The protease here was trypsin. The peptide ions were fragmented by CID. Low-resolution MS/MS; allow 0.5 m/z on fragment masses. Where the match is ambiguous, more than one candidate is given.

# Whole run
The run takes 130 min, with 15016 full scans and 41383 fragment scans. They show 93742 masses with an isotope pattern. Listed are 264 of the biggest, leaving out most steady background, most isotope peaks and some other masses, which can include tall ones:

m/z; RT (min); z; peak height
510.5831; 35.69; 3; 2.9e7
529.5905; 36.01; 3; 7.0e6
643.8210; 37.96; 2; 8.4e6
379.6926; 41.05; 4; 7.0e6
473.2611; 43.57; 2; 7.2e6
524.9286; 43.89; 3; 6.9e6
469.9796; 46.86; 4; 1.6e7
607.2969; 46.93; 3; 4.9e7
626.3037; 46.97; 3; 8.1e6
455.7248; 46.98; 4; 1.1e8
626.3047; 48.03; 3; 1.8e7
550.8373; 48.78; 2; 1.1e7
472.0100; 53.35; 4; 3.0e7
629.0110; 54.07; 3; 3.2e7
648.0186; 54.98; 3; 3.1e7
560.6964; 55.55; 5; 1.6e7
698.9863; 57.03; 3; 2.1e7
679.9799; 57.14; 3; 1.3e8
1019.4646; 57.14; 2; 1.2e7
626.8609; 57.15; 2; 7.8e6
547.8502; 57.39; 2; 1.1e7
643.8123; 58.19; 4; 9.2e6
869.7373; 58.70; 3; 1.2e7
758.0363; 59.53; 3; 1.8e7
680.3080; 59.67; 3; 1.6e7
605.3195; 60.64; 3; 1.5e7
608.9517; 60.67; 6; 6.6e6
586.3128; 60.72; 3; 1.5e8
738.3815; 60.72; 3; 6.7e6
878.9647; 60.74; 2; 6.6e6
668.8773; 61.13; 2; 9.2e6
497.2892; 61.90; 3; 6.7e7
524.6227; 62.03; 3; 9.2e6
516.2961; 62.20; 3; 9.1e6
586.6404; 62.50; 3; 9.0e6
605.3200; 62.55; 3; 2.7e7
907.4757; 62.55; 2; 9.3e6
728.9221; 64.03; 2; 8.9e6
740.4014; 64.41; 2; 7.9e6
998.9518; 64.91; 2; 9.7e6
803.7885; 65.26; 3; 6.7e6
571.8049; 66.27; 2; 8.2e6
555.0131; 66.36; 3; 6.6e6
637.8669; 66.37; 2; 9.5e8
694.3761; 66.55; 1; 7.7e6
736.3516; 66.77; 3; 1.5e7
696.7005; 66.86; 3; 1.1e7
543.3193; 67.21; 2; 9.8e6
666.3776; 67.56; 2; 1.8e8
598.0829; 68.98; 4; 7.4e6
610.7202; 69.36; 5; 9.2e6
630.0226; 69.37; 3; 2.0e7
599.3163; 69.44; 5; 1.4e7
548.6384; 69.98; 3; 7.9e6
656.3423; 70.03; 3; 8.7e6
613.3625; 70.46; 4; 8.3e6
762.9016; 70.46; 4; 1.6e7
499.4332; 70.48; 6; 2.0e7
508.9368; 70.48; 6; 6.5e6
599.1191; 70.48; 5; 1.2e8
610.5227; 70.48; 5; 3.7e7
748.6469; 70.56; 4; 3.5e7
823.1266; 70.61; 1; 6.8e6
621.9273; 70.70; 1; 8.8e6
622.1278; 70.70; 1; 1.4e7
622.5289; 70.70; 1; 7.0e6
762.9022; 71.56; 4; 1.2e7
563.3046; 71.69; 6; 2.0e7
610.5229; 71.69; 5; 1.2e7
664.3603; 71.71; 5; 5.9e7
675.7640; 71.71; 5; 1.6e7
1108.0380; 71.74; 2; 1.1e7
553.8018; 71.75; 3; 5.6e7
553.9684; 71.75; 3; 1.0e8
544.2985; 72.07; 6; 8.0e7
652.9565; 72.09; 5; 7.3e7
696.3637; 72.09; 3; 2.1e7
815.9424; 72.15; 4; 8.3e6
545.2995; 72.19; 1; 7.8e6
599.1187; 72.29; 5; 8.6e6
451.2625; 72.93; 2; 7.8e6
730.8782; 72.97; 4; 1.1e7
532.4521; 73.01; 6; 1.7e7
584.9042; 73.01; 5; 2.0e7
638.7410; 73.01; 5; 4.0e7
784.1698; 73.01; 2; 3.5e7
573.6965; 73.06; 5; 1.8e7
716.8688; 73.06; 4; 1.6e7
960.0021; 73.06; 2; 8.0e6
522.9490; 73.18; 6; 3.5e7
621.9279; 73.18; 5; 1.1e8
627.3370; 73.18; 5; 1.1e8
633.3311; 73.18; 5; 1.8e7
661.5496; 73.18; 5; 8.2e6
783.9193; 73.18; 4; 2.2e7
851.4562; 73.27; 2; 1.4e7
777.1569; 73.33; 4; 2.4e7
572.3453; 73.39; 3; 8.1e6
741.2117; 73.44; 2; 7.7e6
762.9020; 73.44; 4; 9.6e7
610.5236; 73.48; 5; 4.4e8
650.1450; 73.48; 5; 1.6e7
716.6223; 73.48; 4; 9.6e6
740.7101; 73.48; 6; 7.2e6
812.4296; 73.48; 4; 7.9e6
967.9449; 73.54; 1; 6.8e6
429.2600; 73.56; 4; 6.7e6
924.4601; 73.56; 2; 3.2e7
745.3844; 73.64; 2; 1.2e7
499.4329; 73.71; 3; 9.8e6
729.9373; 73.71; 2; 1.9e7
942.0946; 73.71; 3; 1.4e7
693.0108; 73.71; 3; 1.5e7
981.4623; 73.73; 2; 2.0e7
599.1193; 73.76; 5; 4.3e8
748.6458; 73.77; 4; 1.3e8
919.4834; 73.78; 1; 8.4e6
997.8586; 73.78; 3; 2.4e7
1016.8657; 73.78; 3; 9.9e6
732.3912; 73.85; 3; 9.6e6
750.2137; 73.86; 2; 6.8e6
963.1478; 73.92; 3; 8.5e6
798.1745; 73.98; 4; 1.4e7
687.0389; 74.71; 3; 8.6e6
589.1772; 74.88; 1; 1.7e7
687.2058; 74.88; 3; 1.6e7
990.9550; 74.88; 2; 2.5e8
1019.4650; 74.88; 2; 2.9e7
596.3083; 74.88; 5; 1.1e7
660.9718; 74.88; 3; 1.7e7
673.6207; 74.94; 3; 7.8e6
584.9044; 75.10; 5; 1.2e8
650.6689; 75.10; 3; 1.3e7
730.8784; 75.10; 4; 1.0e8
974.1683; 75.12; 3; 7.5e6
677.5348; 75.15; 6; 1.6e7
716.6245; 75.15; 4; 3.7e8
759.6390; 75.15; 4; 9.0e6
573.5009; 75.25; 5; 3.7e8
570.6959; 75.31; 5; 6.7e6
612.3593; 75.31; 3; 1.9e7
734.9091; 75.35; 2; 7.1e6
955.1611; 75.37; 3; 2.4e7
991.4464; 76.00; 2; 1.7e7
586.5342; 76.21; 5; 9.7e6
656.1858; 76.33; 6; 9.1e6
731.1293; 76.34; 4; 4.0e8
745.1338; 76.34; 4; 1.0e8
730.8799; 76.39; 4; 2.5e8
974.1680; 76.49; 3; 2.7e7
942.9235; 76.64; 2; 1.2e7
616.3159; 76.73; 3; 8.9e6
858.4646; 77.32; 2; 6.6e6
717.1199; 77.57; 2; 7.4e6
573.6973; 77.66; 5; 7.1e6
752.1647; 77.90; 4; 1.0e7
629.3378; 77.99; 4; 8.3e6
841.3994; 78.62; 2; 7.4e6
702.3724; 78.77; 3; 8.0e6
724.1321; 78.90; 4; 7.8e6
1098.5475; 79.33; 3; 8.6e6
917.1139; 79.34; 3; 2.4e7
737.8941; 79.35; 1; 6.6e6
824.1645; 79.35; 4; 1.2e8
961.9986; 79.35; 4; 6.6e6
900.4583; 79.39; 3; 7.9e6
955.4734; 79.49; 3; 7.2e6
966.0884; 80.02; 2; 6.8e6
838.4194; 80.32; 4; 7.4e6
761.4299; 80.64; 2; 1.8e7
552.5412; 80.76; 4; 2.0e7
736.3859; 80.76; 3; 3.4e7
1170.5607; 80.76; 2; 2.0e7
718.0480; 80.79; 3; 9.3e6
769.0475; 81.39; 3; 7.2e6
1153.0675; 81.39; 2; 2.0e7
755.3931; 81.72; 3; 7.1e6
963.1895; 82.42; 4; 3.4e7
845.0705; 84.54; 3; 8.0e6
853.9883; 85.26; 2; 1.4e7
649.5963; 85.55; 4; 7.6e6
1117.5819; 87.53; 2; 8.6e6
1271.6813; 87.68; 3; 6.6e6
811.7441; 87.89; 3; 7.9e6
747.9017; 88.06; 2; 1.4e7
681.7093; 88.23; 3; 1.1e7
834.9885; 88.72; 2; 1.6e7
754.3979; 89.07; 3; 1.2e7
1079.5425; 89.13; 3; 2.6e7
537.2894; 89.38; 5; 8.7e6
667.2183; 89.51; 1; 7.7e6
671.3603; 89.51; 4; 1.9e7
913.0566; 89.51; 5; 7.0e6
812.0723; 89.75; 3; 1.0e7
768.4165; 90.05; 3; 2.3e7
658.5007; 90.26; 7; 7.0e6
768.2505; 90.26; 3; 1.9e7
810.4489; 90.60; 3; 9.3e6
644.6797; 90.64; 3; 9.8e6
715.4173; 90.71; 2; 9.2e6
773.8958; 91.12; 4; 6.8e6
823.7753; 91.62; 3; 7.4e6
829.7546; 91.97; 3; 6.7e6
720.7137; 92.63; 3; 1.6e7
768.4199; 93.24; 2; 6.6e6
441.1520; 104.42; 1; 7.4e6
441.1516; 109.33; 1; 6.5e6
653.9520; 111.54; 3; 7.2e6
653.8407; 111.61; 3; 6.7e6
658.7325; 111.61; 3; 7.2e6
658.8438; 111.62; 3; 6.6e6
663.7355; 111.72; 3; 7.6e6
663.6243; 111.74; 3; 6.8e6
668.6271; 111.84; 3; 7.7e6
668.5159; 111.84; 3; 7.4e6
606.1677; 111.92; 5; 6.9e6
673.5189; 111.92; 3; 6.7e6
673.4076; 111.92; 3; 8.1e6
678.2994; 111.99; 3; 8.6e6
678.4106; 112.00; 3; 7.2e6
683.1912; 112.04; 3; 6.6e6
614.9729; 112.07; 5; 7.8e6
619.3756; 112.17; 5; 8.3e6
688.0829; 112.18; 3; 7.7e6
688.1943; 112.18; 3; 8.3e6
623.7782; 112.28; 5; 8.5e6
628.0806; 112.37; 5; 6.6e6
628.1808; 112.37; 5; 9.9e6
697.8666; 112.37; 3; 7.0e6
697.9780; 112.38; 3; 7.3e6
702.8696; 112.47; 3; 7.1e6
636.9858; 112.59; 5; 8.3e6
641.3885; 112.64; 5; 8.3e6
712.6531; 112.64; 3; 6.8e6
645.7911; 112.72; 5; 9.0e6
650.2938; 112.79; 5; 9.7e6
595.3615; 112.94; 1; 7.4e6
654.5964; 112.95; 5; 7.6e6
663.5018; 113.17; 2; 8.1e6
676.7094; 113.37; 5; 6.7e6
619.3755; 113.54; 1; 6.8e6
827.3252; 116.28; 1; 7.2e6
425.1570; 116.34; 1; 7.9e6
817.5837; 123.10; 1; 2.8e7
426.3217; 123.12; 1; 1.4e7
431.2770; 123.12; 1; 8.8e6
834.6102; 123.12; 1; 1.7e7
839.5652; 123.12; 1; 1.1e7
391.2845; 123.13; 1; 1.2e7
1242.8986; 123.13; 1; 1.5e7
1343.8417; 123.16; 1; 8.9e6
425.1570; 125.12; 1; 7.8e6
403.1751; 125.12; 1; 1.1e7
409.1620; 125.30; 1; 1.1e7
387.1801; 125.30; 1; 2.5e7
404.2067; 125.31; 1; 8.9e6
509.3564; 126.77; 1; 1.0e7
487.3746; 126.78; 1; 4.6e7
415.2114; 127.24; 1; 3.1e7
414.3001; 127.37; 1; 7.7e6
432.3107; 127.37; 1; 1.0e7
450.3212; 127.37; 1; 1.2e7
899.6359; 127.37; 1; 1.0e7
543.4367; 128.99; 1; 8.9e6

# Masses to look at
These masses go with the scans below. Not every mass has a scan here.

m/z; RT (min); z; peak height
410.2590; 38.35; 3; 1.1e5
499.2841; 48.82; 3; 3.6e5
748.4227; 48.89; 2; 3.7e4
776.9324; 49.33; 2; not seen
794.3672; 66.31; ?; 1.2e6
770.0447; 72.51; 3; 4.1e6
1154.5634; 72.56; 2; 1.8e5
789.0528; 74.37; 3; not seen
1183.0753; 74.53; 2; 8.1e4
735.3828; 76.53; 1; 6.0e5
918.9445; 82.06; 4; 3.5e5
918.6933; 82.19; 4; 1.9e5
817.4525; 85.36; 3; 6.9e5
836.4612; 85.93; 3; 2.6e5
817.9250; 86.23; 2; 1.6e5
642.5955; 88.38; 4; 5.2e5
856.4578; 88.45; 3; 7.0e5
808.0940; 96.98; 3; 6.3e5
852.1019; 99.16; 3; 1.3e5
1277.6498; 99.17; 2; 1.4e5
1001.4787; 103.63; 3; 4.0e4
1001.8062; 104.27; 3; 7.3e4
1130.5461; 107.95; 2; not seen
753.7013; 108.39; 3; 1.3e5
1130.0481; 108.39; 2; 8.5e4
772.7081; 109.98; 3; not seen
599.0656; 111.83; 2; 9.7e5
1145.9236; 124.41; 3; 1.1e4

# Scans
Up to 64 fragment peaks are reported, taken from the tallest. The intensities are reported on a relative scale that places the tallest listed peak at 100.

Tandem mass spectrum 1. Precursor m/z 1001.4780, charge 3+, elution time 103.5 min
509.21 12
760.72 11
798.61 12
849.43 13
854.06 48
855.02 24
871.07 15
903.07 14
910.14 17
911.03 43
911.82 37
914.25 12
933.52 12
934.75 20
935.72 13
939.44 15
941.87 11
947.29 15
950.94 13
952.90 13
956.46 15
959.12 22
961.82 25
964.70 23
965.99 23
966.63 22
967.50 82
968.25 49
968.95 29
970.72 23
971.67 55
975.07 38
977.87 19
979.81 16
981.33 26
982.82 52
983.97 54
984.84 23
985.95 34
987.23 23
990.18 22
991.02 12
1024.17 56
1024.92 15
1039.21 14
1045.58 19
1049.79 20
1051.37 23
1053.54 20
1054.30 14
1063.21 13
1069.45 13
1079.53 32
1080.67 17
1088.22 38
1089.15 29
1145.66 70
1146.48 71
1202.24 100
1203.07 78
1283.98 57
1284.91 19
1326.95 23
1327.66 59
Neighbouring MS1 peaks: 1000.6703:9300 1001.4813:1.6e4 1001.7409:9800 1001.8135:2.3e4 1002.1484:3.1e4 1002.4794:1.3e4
Candidates: {"YGESYLDQILNGMDEELGSLEELEKK": "good, 90%"}
Marked peaks: 854.06 (y15++), 911.03 (y16++), 939.44 (b8-NH3), 947.29 (y25+++), 956.46 (b8), 967.50 (y17++), 985.95 (b17++), 1024.17 (y18++), 1069.45 (b9), 1088.22 (y19++), 1145.66 (y10), 1202.24 (y21++), 1283.98 (y22++)

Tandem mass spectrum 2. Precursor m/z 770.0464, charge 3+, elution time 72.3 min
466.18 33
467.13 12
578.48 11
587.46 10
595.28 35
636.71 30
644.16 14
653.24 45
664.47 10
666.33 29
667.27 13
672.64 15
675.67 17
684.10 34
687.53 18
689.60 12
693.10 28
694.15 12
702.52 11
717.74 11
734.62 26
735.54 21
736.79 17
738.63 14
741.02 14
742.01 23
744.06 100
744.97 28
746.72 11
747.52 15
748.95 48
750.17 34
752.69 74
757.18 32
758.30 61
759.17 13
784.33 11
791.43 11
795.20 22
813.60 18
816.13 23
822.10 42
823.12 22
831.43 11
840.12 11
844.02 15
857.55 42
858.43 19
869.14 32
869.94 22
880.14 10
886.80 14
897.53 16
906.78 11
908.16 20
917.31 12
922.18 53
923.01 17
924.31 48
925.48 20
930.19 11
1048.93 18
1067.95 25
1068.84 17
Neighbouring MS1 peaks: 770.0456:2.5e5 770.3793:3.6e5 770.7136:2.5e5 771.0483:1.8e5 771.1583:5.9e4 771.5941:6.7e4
Candidates: {"LVSDINRAWESLEEAEYQR": "firm, 99%"}
Marked peaks: 466.18 (y3), 467.13 (y3 13C), 595.28 (y4), 636.71 (b11++), 666.33 (y5), 667.27 (y5 13C), 693.10 (b12++), 757.18 (b13++), 795.20 (y6), 822.10 (b14++), 857.55 (b15++), 922.18 (b16++), 924.31 (y7), 925.48 (y7 13C)

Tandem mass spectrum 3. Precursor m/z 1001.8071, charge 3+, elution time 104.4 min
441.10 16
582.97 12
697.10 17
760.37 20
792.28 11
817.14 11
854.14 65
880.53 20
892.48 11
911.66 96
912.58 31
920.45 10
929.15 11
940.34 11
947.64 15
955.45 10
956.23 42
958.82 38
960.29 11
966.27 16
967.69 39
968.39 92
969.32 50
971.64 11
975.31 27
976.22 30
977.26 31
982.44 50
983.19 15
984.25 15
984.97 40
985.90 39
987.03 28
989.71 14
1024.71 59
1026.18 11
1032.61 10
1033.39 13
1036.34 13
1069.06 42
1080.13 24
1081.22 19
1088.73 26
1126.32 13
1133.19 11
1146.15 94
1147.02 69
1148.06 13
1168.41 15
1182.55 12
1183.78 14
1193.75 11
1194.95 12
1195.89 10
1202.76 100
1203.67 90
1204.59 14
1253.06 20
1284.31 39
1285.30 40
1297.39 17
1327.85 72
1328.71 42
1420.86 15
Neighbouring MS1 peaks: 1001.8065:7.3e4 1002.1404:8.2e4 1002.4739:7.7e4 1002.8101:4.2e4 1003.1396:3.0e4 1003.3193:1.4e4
Relative to scan 1, this peptide measures about 0.99 Da heavier. The peaks in common include scan 1's b8, y15++ and y22++.
Candidates: {"YGESYLDQILN(+0.98)GMDEELGSLEELEKK": "tentative, 50%", "other": "tentative, 50%"}
Marked peaks: 854.14 (y15++), 911.66 (y16++), 956.23 (b8), 968.39 (y17++), 975.31 (y8), 977.26 (b17-H2O++), 1024.71 (y18++), 1032.61 (y9), 1088.73 (y19++), 1146.15 (y20++), 1182.55 (b10), 1202.76 (y21++), 1284.31 (y22++), 1297.39 (b11), 1327.85 (y23++)

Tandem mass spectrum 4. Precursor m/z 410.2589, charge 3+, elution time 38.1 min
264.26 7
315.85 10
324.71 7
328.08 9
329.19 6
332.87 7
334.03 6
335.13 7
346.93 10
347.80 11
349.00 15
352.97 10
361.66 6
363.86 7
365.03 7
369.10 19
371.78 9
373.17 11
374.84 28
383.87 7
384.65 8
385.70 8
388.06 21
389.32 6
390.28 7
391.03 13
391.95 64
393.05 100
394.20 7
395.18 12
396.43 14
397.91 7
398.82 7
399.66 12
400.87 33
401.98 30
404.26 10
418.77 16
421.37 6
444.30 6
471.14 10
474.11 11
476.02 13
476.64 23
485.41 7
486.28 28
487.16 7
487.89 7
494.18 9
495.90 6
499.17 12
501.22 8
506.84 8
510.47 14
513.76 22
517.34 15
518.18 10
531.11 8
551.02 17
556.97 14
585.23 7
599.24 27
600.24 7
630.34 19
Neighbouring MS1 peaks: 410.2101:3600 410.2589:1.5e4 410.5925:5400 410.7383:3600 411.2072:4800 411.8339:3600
Candidates: {"KTKLQLELQK": "good, 90%"}
Marked peaks: 315.85 (y5++), 388.06 (y3), 471.14 (b4), 517.34 (y4), 551.02 (y9++), 599.24 (b5), 600.24 (b5 13C), 630.34 (y5)

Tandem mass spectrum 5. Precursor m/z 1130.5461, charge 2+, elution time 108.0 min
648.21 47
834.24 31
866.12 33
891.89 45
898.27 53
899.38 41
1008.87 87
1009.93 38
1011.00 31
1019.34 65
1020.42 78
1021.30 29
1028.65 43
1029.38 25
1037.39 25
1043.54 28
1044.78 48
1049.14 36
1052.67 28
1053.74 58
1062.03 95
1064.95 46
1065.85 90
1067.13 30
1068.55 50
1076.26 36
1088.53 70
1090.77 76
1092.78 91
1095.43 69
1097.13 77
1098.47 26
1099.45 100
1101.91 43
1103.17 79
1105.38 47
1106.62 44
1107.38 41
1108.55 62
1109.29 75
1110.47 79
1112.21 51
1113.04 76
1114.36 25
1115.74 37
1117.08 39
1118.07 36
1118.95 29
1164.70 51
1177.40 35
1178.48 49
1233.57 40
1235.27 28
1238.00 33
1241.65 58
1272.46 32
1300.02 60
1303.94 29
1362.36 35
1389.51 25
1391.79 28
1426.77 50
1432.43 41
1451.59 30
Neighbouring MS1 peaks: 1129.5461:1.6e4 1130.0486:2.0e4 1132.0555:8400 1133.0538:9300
Candidates: {"SDPLC(+57.02)VLLQ(+0.98)DVGGAWAELC(+57.02)R": "tentative, 40%", "other": "tentative, 60%"}
Marked peaks: 648.21 (y5), 834.24 (y6), 898.27 (b8), 1019.34 (y9), 1029.38 (y18++), 1233.57 (y11), 1241.65 (b11), 1362.36 (y12), 1426.77 (b14)

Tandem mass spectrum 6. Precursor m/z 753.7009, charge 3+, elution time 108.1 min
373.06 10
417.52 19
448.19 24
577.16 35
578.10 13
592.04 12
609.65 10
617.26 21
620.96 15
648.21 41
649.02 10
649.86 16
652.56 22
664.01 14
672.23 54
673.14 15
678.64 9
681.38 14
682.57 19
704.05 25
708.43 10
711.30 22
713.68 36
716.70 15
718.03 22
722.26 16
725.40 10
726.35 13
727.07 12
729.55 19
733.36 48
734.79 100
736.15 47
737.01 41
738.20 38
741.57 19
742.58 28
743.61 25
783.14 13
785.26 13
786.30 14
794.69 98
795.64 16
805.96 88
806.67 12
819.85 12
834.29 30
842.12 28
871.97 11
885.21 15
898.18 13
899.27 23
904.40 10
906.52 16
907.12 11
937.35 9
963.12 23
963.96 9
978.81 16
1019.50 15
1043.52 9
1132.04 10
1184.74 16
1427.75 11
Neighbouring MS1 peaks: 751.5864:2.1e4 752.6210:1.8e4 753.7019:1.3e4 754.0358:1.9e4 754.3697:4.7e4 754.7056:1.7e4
Candidates: {"SDPLC(+57.02)VLLQDVGGAWAELC(+57.02)R": "good, 90%"}
Marked peaks: 448.19 (y3), 577.16 (y4), 578.10 (y4 13C), 617.26 (y11++), 620.96 (b11++), 648.21 (y5), 649.02 (y5 13C), 672.23 (b6), 673.14 (b6 13C), 681.38 (y12++), 713.68 (b14++), 785.26 (b7), 794.69 (y14++), 834.29 (y6), 842.12 (b16++), 906.52 (b17++), 963.12 (b18++), 1019.50 (y9)

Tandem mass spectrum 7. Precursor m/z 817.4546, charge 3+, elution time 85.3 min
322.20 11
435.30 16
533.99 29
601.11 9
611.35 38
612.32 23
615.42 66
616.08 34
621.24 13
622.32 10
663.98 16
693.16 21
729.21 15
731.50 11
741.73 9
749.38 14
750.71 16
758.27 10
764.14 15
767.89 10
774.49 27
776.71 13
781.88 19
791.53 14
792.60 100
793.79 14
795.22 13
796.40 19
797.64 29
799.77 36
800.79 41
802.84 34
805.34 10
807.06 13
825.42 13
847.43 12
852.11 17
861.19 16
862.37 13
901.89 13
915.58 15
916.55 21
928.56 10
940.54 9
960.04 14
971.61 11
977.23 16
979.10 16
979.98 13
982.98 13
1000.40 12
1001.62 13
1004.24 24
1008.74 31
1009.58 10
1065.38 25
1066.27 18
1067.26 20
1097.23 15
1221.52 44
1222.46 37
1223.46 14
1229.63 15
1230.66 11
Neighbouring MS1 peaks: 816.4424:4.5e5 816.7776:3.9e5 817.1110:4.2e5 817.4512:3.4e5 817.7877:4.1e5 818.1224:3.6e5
Candidates: {"VRVPTTGIIEYPFDLQSVIFR": "firm, 99%"}
Marked peaks: 533.99 (y4 or b10++), 611.35 (y10++), 615.42 (b11++), 621.24 (y5), 663.98 (b12++), 693.16 (b7-H2O or y11++), 749.38 (y6), 795.22 (b14++), 915.58 (b16++), 977.23 (y8), 1008.74 (b18++), 1065.38 (b19++), 1221.52 (y10), 1222.46 (y10 13C), 1229.63 (b11), 1230.66 (b11 13C)

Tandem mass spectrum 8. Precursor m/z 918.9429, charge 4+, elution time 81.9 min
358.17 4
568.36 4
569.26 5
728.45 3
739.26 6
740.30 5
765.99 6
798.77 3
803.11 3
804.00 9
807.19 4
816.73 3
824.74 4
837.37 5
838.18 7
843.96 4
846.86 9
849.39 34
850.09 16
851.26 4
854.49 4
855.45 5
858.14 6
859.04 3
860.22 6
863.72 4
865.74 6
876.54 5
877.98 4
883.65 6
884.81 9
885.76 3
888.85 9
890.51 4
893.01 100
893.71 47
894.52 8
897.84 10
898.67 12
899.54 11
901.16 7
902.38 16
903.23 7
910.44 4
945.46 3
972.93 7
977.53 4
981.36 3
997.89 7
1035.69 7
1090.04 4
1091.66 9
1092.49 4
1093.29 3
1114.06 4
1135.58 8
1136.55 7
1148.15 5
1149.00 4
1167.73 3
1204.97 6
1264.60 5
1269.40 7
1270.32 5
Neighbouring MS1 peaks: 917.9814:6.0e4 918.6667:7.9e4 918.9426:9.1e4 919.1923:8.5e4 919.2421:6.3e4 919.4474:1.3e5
Candidates: {"HNADFC(+57.02)YKLPDSVTFEEGALIEPLSVGIYAC(+57.02)R isolated at M+1": "tentative, 50%", "other": "tentative, 50%"}
Marked peaks: 569.26 (y4), 739.26 (y6), 846.86 (b22+++), 898.67 (b15++), 1091.66 (b19++), 1135.58 (y10), 1136.55 (y10 13C), 1264.60 (y11)

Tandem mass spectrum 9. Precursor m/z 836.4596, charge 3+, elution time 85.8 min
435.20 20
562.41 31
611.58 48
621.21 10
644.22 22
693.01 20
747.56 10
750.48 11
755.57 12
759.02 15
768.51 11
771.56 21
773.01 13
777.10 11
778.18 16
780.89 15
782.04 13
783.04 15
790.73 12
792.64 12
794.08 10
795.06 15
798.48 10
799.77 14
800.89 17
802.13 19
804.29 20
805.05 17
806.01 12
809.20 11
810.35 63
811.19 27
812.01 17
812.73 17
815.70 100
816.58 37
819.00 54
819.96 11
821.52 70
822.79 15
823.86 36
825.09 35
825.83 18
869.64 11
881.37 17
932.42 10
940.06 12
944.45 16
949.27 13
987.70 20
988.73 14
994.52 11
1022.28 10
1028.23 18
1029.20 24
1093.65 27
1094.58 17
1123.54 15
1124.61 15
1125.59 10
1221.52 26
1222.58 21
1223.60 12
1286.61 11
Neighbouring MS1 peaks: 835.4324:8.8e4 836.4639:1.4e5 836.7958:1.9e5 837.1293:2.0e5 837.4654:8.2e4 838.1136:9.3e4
Against scan 7, the neutral mass is about 57.02 Da heavier. Shared peaks include that scan's y5, y10 and y10++. Shifted by that mass, divided by the ion's charge: scan 7's b11 to 1286.61, b11++ to 644.22, b14++ to 823.86, b19++ to 1093.65.
Candidates: {"(+57.02)-VRVPTTGIIEYPFDLQSVIFR": "fair, 65%", "other": "speculative, 35%"}
Marked peaks: 435.20 (y3), 562.41 (b10++), 611.58 (y10++), 621.21 (y5), 644.22 (b11++), 750.48 (b7-H2O), 768.51 (b7), 823.86 (b14++), 881.37 (b8), 987.70 (b17++), 994.52 (b9), 1028.23 (b18-H2O++), 1093.65 (b19++), 1123.54 (b10), 1124.61 (y9), 1125.59 (y9 13C), 1221.52 (y10), 1222.58 (y10 13C), 1286.61 (b11)

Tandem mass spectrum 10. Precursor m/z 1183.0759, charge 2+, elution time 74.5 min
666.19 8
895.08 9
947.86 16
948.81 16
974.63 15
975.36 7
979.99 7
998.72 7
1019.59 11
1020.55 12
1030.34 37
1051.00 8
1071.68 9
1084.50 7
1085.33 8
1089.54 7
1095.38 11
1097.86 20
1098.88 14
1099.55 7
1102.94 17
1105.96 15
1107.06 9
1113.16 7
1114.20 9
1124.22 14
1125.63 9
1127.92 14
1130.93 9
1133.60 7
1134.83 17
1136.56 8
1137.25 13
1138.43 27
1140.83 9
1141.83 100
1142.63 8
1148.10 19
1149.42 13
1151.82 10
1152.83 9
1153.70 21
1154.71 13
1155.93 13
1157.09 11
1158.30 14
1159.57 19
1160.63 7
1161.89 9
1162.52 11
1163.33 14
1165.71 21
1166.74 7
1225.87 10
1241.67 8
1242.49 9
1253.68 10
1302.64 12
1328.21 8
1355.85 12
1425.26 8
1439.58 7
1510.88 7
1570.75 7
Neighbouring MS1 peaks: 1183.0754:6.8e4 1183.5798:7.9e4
Candidates: {"(+57.02)-LVSDINRAWESLEEAEYQR": "speculative, 35%", "other": "fair, 65%"}
Marked peaks: 666.19 (y5), 1020.55 (y8-NH3), 1084.50 (a9), 1241.67 (b10), 1253.68 (y10), 1439.58 (y11), 1510.88 (y12), 1570.75 (b13)

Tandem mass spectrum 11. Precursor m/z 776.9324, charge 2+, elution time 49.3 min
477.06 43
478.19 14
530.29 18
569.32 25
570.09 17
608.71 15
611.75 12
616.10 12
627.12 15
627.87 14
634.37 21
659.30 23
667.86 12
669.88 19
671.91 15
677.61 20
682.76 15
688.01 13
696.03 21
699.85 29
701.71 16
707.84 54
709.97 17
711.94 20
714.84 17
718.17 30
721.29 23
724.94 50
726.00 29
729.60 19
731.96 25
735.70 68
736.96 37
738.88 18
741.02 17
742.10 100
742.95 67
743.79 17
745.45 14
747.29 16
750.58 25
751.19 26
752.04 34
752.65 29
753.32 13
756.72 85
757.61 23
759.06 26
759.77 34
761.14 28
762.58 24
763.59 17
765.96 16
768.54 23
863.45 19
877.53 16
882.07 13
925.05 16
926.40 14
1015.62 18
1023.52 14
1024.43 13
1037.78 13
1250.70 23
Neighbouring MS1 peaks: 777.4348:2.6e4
Candidates: no reliable match

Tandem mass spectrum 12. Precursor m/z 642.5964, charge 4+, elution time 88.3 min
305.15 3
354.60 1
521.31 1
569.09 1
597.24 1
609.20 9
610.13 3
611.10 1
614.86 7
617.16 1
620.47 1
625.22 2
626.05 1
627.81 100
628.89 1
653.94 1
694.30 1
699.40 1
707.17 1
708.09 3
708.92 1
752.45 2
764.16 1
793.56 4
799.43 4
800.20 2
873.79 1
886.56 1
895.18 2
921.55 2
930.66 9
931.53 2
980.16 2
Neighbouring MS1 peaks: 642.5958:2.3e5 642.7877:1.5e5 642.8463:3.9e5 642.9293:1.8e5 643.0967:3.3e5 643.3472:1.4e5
Candidates: {"TAEAVHFATLLYKELTAVPYMAK": "good, 90%"}
Marked peaks: 609.20 (y5 or b6), 921.55 (b17-H2O++), 930.66 (b17++)

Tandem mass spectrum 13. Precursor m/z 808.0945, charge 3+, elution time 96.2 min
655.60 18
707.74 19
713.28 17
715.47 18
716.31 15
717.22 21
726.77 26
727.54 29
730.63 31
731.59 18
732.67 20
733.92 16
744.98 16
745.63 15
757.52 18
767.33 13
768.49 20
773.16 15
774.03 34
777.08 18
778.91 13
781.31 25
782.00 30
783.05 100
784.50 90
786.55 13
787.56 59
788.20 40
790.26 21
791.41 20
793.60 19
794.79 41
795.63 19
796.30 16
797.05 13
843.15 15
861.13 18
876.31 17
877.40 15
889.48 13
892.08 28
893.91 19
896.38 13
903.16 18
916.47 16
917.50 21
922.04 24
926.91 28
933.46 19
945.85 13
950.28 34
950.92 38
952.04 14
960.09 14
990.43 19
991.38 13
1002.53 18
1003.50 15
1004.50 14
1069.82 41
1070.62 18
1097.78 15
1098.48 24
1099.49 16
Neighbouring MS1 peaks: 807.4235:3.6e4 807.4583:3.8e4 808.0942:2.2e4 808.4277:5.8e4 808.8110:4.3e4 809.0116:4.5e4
Candidates: no peptide assigned

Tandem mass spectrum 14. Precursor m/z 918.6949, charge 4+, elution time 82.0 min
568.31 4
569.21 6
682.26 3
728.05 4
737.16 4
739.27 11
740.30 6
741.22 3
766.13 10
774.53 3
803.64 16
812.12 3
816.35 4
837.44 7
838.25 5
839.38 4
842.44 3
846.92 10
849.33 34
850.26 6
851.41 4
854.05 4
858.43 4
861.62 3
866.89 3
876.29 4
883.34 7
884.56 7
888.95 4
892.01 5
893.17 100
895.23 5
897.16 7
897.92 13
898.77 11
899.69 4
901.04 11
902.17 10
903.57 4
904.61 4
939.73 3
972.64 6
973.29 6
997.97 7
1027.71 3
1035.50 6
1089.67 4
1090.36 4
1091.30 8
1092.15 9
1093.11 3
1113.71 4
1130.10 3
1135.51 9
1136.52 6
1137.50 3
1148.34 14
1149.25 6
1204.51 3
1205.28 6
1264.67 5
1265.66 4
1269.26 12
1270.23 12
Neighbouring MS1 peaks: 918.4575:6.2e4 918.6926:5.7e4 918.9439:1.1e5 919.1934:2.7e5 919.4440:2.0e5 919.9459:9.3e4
Candidates: {"HNADFC(+57.02)YKLPDSVTFEEGALIEPLSVGIYAC(+57.02)R": "good, 90%"}
Marked peaks: 569.21 (y4), 682.26 (y5), 739.27 (y6), 740.30 (y6 13C), 803.64 (b21+++), 1135.51 (y10), 1136.52 (y10 13C), 1148.34 (b20++), 1264.67 (y11), 1265.66 (y11 13C), 1269.26 (b22++)

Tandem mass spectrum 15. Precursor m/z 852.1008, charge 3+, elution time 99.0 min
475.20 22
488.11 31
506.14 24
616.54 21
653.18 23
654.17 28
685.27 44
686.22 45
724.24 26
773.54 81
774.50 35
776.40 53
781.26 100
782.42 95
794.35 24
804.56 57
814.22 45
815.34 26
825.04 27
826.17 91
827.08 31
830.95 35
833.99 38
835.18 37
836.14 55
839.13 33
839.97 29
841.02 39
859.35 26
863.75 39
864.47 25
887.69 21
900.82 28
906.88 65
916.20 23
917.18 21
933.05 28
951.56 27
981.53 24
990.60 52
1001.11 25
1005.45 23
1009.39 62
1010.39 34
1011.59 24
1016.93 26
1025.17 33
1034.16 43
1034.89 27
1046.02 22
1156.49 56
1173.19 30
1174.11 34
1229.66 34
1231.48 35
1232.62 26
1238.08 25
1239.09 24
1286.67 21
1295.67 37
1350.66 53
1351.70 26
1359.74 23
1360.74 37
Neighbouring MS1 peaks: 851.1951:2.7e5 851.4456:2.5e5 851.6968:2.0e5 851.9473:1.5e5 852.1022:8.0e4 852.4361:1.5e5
Candidates: {"TGVTEPC(+57.02)IFLISNLDLGAFDFPK": "good, 90%"}
Marked peaks: 488.11 (b5), 506.14 (y4), 616.54 (b11++), 653.18 (y5), 724.24 (y6), 773.54 (b14++), 781.26 (y7), 830.95 (b15++), 887.69 (b16++), 906.88 (b17-H2O++), 916.20 (b17++), 951.56 (b18++), 1005.45 (b9), 1009.39 (y9), 1010.39 (y9 13C), 1025.17 (b19++), 1034.16 (y18++), 1156.49 (b21++), 1231.48 (b11), 1232.62 (b11 13C)

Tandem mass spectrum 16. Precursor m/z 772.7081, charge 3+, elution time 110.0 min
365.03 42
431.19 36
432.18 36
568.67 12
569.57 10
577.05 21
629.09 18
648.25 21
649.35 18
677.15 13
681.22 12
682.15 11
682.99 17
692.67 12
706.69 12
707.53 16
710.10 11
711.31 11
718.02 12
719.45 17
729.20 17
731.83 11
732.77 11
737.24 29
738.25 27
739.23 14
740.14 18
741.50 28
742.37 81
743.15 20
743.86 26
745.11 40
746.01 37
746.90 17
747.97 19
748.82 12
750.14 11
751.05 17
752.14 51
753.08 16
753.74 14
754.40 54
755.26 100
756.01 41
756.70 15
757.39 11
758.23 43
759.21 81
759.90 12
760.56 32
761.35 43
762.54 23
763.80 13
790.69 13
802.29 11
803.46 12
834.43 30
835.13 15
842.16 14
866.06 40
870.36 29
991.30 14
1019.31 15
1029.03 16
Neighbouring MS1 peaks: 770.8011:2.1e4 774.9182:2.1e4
Candidates: {"(+57.02)-SDPLC(+57.02)VLLQDVGGAWAELC(+57.02)R": "speculative, 35%", "other": "fair, 65%"}
Marked peaks: 577.05 (y4), 648.25 (y5), 681.22 (y12++), 711.31 (b6-H2O), 729.20 (b6), 834.43 (y6), 835.13 (b15++ or y15-H2O++), 870.36 (b16++), 1019.31 (y9), 1029.03 (y18++)

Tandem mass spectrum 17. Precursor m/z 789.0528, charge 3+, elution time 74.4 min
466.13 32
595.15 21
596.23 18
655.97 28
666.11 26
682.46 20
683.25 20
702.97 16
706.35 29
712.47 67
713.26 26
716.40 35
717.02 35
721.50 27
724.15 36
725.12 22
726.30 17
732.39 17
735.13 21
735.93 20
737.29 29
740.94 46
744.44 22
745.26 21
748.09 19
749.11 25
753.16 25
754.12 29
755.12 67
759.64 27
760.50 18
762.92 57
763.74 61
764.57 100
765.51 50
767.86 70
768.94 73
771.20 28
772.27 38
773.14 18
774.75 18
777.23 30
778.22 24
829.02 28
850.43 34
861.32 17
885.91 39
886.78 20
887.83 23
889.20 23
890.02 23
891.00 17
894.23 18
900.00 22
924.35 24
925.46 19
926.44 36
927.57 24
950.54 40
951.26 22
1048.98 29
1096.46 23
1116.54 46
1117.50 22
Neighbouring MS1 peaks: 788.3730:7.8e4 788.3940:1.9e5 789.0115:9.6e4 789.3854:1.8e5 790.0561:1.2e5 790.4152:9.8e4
Candidates: {"(+57.02)-LVSDINRAWESLEEAEYQR": "speculative, 35%", "other": "fair, 65%"}
Marked peaks: 466.13 (y3), 595.15 (y4), 721.50 (b12++), 850.43 (b14++), 885.91 (b15++), 924.35 (y7), 926.44 (b8), 927.57 (b8 13C), 950.54 (b16++)

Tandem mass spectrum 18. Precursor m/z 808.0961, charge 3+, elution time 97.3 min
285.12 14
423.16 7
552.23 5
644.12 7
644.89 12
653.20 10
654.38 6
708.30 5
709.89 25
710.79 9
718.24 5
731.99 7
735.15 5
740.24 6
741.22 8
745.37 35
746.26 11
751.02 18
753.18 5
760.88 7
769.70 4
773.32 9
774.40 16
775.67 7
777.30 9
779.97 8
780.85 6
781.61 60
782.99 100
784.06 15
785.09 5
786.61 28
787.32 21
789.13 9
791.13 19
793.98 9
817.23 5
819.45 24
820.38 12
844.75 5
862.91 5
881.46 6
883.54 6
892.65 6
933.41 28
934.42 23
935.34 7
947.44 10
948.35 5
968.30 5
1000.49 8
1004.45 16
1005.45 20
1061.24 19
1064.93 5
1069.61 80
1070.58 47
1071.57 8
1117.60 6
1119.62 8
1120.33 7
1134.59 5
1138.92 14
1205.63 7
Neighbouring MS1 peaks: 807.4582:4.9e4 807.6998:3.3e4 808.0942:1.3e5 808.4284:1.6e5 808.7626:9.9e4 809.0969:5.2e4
Candidates: {"(+57.02)-GAVPYVQAFDSLLANPVAEYLK": "tentative, 40%", "other": "tentative, 60%"}
Marked peaks: 285.12 (b3), 423.16 (y3), 552.23 (y4), 653.20 (b12++), 709.89 (b13++), 745.37 (b14++), 781.61 (y14-H2O++), 819.45 (y7), 820.38 (y7 13C), 933.41 (y8), 1000.49 (b19++), 1004.45 (y9), 1069.61 (y19++), 1117.60 (y10), 1138.92 (b21++)

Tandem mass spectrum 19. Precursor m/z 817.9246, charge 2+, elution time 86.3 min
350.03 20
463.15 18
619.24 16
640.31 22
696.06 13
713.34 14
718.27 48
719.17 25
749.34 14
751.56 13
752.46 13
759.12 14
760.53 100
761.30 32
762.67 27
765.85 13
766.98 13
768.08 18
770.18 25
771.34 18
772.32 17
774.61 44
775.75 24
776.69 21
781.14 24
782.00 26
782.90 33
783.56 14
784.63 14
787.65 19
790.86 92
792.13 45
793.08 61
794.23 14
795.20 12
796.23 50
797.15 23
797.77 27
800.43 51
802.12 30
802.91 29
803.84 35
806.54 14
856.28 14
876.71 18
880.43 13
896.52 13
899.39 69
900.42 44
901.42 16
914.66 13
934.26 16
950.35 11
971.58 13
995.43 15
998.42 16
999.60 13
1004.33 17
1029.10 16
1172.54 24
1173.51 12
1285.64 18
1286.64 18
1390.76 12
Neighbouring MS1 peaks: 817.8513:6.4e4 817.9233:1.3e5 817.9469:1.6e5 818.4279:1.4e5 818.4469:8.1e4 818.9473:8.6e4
Candidates: {"(+57.02)-YEISSVPTFLFFK": "speculative, 35%", "other": "fair, 65%"}
Marked peaks: 350.03 (b2), 463.15 (b3), 619.24 (b5-H2O), 718.27 (b6-H2O), 719.17 (b6-H2O 13C), 802.12 (y6), 899.39 (y7), 900.42 (y7 13C), 934.26 (b8), 998.42 (y8), 1172.54 (y10), 1173.51 (y10 13C), 1285.64 (y11), 1286.64 (y11 13C)

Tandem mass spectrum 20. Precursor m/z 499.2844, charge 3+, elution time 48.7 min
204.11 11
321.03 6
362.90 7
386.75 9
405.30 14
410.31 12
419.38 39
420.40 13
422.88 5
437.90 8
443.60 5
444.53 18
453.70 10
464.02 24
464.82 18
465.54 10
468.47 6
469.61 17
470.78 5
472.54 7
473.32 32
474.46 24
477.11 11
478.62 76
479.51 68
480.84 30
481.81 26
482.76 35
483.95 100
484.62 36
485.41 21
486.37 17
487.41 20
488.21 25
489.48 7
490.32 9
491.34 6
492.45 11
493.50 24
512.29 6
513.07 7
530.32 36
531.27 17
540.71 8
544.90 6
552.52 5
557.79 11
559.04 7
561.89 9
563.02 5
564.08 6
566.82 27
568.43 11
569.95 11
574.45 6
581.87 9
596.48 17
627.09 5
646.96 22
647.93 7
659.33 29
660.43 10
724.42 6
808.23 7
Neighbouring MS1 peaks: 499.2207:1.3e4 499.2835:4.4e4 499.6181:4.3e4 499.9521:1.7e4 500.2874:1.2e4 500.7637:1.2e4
Candidates: {"VRAWGPGLEGGIVGK": "firm, 99%"}
Marked peaks: 204.11 (y2), 362.90 (b7++), 386.75 (y8++), 419.38 (b8++), 464.02 (y10++), 473.32 (y5), 483.95 (b9++), 492.45 (y11++), 493.50 (precursor-H2O+++), 530.32 (y6), 531.27 (y6 13C), 540.71 (b11++), 646.96 (b13++), 659.33 (y7), 660.43 (y7 13C), 724.42 (b7)

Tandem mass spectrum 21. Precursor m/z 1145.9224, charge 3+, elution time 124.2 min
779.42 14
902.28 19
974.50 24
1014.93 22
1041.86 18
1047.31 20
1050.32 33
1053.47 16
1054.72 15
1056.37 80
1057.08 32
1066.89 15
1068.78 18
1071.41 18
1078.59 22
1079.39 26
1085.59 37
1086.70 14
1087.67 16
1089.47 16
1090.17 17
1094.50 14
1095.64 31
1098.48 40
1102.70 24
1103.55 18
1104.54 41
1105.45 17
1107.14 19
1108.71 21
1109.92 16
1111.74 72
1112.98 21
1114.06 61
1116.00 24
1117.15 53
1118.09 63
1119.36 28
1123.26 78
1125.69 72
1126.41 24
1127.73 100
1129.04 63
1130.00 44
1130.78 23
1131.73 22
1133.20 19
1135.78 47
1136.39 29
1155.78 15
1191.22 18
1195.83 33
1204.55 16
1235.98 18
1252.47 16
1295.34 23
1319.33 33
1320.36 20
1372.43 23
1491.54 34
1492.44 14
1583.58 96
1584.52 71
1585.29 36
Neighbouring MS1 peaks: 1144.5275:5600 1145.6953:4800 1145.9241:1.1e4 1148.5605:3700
Candidates: {"GILGKDVSGFSDPYC(+57.02)LLGIEQKVGVAEGSPVSR isolated at M+1": "tentative, 40%", "GILGKDVSGFSDPYC(+57.02)LLGIEQ(+0.98)KVGVAEGSPVSR": "speculative, 5%", "other": "tentative, 55%"}
The extra dalton could be deamidation or an isotope peak.
Marked peaks (first sequence): 974.50 (b10), 1125.69 (b21++)

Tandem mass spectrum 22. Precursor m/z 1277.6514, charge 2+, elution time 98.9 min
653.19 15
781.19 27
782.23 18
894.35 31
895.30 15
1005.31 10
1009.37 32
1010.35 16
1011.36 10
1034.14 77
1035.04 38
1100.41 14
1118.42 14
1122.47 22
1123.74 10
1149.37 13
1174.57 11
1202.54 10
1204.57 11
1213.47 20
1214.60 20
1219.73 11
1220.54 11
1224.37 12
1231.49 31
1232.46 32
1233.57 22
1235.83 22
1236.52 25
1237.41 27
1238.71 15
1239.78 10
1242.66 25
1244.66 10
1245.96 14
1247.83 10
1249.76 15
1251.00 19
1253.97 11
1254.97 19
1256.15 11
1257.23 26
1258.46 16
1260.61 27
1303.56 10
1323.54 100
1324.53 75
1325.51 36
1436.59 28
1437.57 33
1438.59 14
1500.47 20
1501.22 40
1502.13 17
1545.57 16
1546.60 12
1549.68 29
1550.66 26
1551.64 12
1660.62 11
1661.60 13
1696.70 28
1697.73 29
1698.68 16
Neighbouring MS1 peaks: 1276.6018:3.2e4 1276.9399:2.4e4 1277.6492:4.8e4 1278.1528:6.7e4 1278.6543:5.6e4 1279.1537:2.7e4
Same neutral mass as scan 15, in a different charge state and at about the same time. The peaks in common include scan 15's b9, b11, y5, y7, y9 and y18++.
Candidates: {"TGVTEPC(+57.02)IFLISNLDLGAFDFPK": "firm, 99%"}
Marked peaks: 653.19 (y5), 781.19 (y7), 894.35 (y8), 895.30 (y8 13C), 1005.31 (b9), 1009.37 (y9), 1010.35 (y9 13C), 1034.14 (y18++), 1100.41 (b10-H2O), 1118.42 (b10), 1122.47 (y10), 1213.47 (b11-H2O), 1231.49 (b11), 1236.52 (y11), 1323.54 (y12), 1324.53 (y12 13C), 1436.59 (y13), 1545.57 (b14), 1546.60 (b14 13C), 1549.68 (y14), 1550.66 (y14 13C), 1660.62 (b15), 1661.60 (b15 13C), 1696.70 (y15), 1697.73 (y15 13C)

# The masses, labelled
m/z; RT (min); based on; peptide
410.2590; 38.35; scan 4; KTKLQLELQK
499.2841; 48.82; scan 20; VRAWGPGLEGGIVGK
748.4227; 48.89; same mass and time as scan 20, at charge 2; VRAWGPGLEGGIVGK
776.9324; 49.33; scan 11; unassigned
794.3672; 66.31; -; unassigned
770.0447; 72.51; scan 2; LVSDINRAWESLEEAEYQR
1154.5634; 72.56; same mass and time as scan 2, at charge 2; LVSDINRAWESLEEAEYQR
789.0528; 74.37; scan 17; (+57.02)-LVSDINRAWESLEEAEYQR (only a guess)
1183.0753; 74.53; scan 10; (+57.02)-LVSDINRAWESLEEAEYQR (only a guess)
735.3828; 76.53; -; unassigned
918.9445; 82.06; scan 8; HNADFC(+57.02)YKLPDSVTFEEGALIEPLSVGIYAC(+57.02)R isolated at M+1 (uncertain)
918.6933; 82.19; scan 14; HNADFC(+57.02)YKLPDSVTFEEGALIEPLSVGIYAC(+57.02)R
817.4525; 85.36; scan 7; VRVPTTGIIEYPFDLQSVIFR
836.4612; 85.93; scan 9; (+57.02)-VRVPTTGIIEYPFDLQSVIFR (uncertain)
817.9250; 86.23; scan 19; (+57.02)-YEISSVPTFLFFK (only a guess)
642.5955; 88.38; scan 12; TAEAVHFATLLYKELTAVPYMAK
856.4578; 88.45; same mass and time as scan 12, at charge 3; TAEAVHFATLLYKELTAVPYMAK
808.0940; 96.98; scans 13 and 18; (+57.02)-GAVPYVQAFDSLLANPVAEYLK (only a guess)
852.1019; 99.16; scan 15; TGVTEPC(+57.02)IFLISNLDLGAFDFPK
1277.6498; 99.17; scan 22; TGVTEPC(+57.02)IFLISNLDLGAFDFPK
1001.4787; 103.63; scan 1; YGESYLDQILNGMDEELGSLEELEKK
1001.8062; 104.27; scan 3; YGESYLDQILN(+0.98)GMDEELGSLEELEKK (uncertain)
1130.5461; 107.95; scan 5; SDPLC(+57.02)VLLQ(+0.98)DVGGAWAELC(+57.02)R (only a guess)
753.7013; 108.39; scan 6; SDPLC(+57.02)VLLQDVGGAWAELC(+57.02)R
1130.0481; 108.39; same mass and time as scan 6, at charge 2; SDPLC(+57.02)VLLQDVGGAWAELC(+57.02)R
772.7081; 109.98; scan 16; (+57.02)-SDPLC(+57.02)VLLQDVGGAWAELC(+57.02)R (only a guess)
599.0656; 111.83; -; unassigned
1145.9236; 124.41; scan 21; GILGKDVSGFSDPYC(+57.02)LLGIEQKVGVAEGSPVSR isolated at M+1 (only a guess)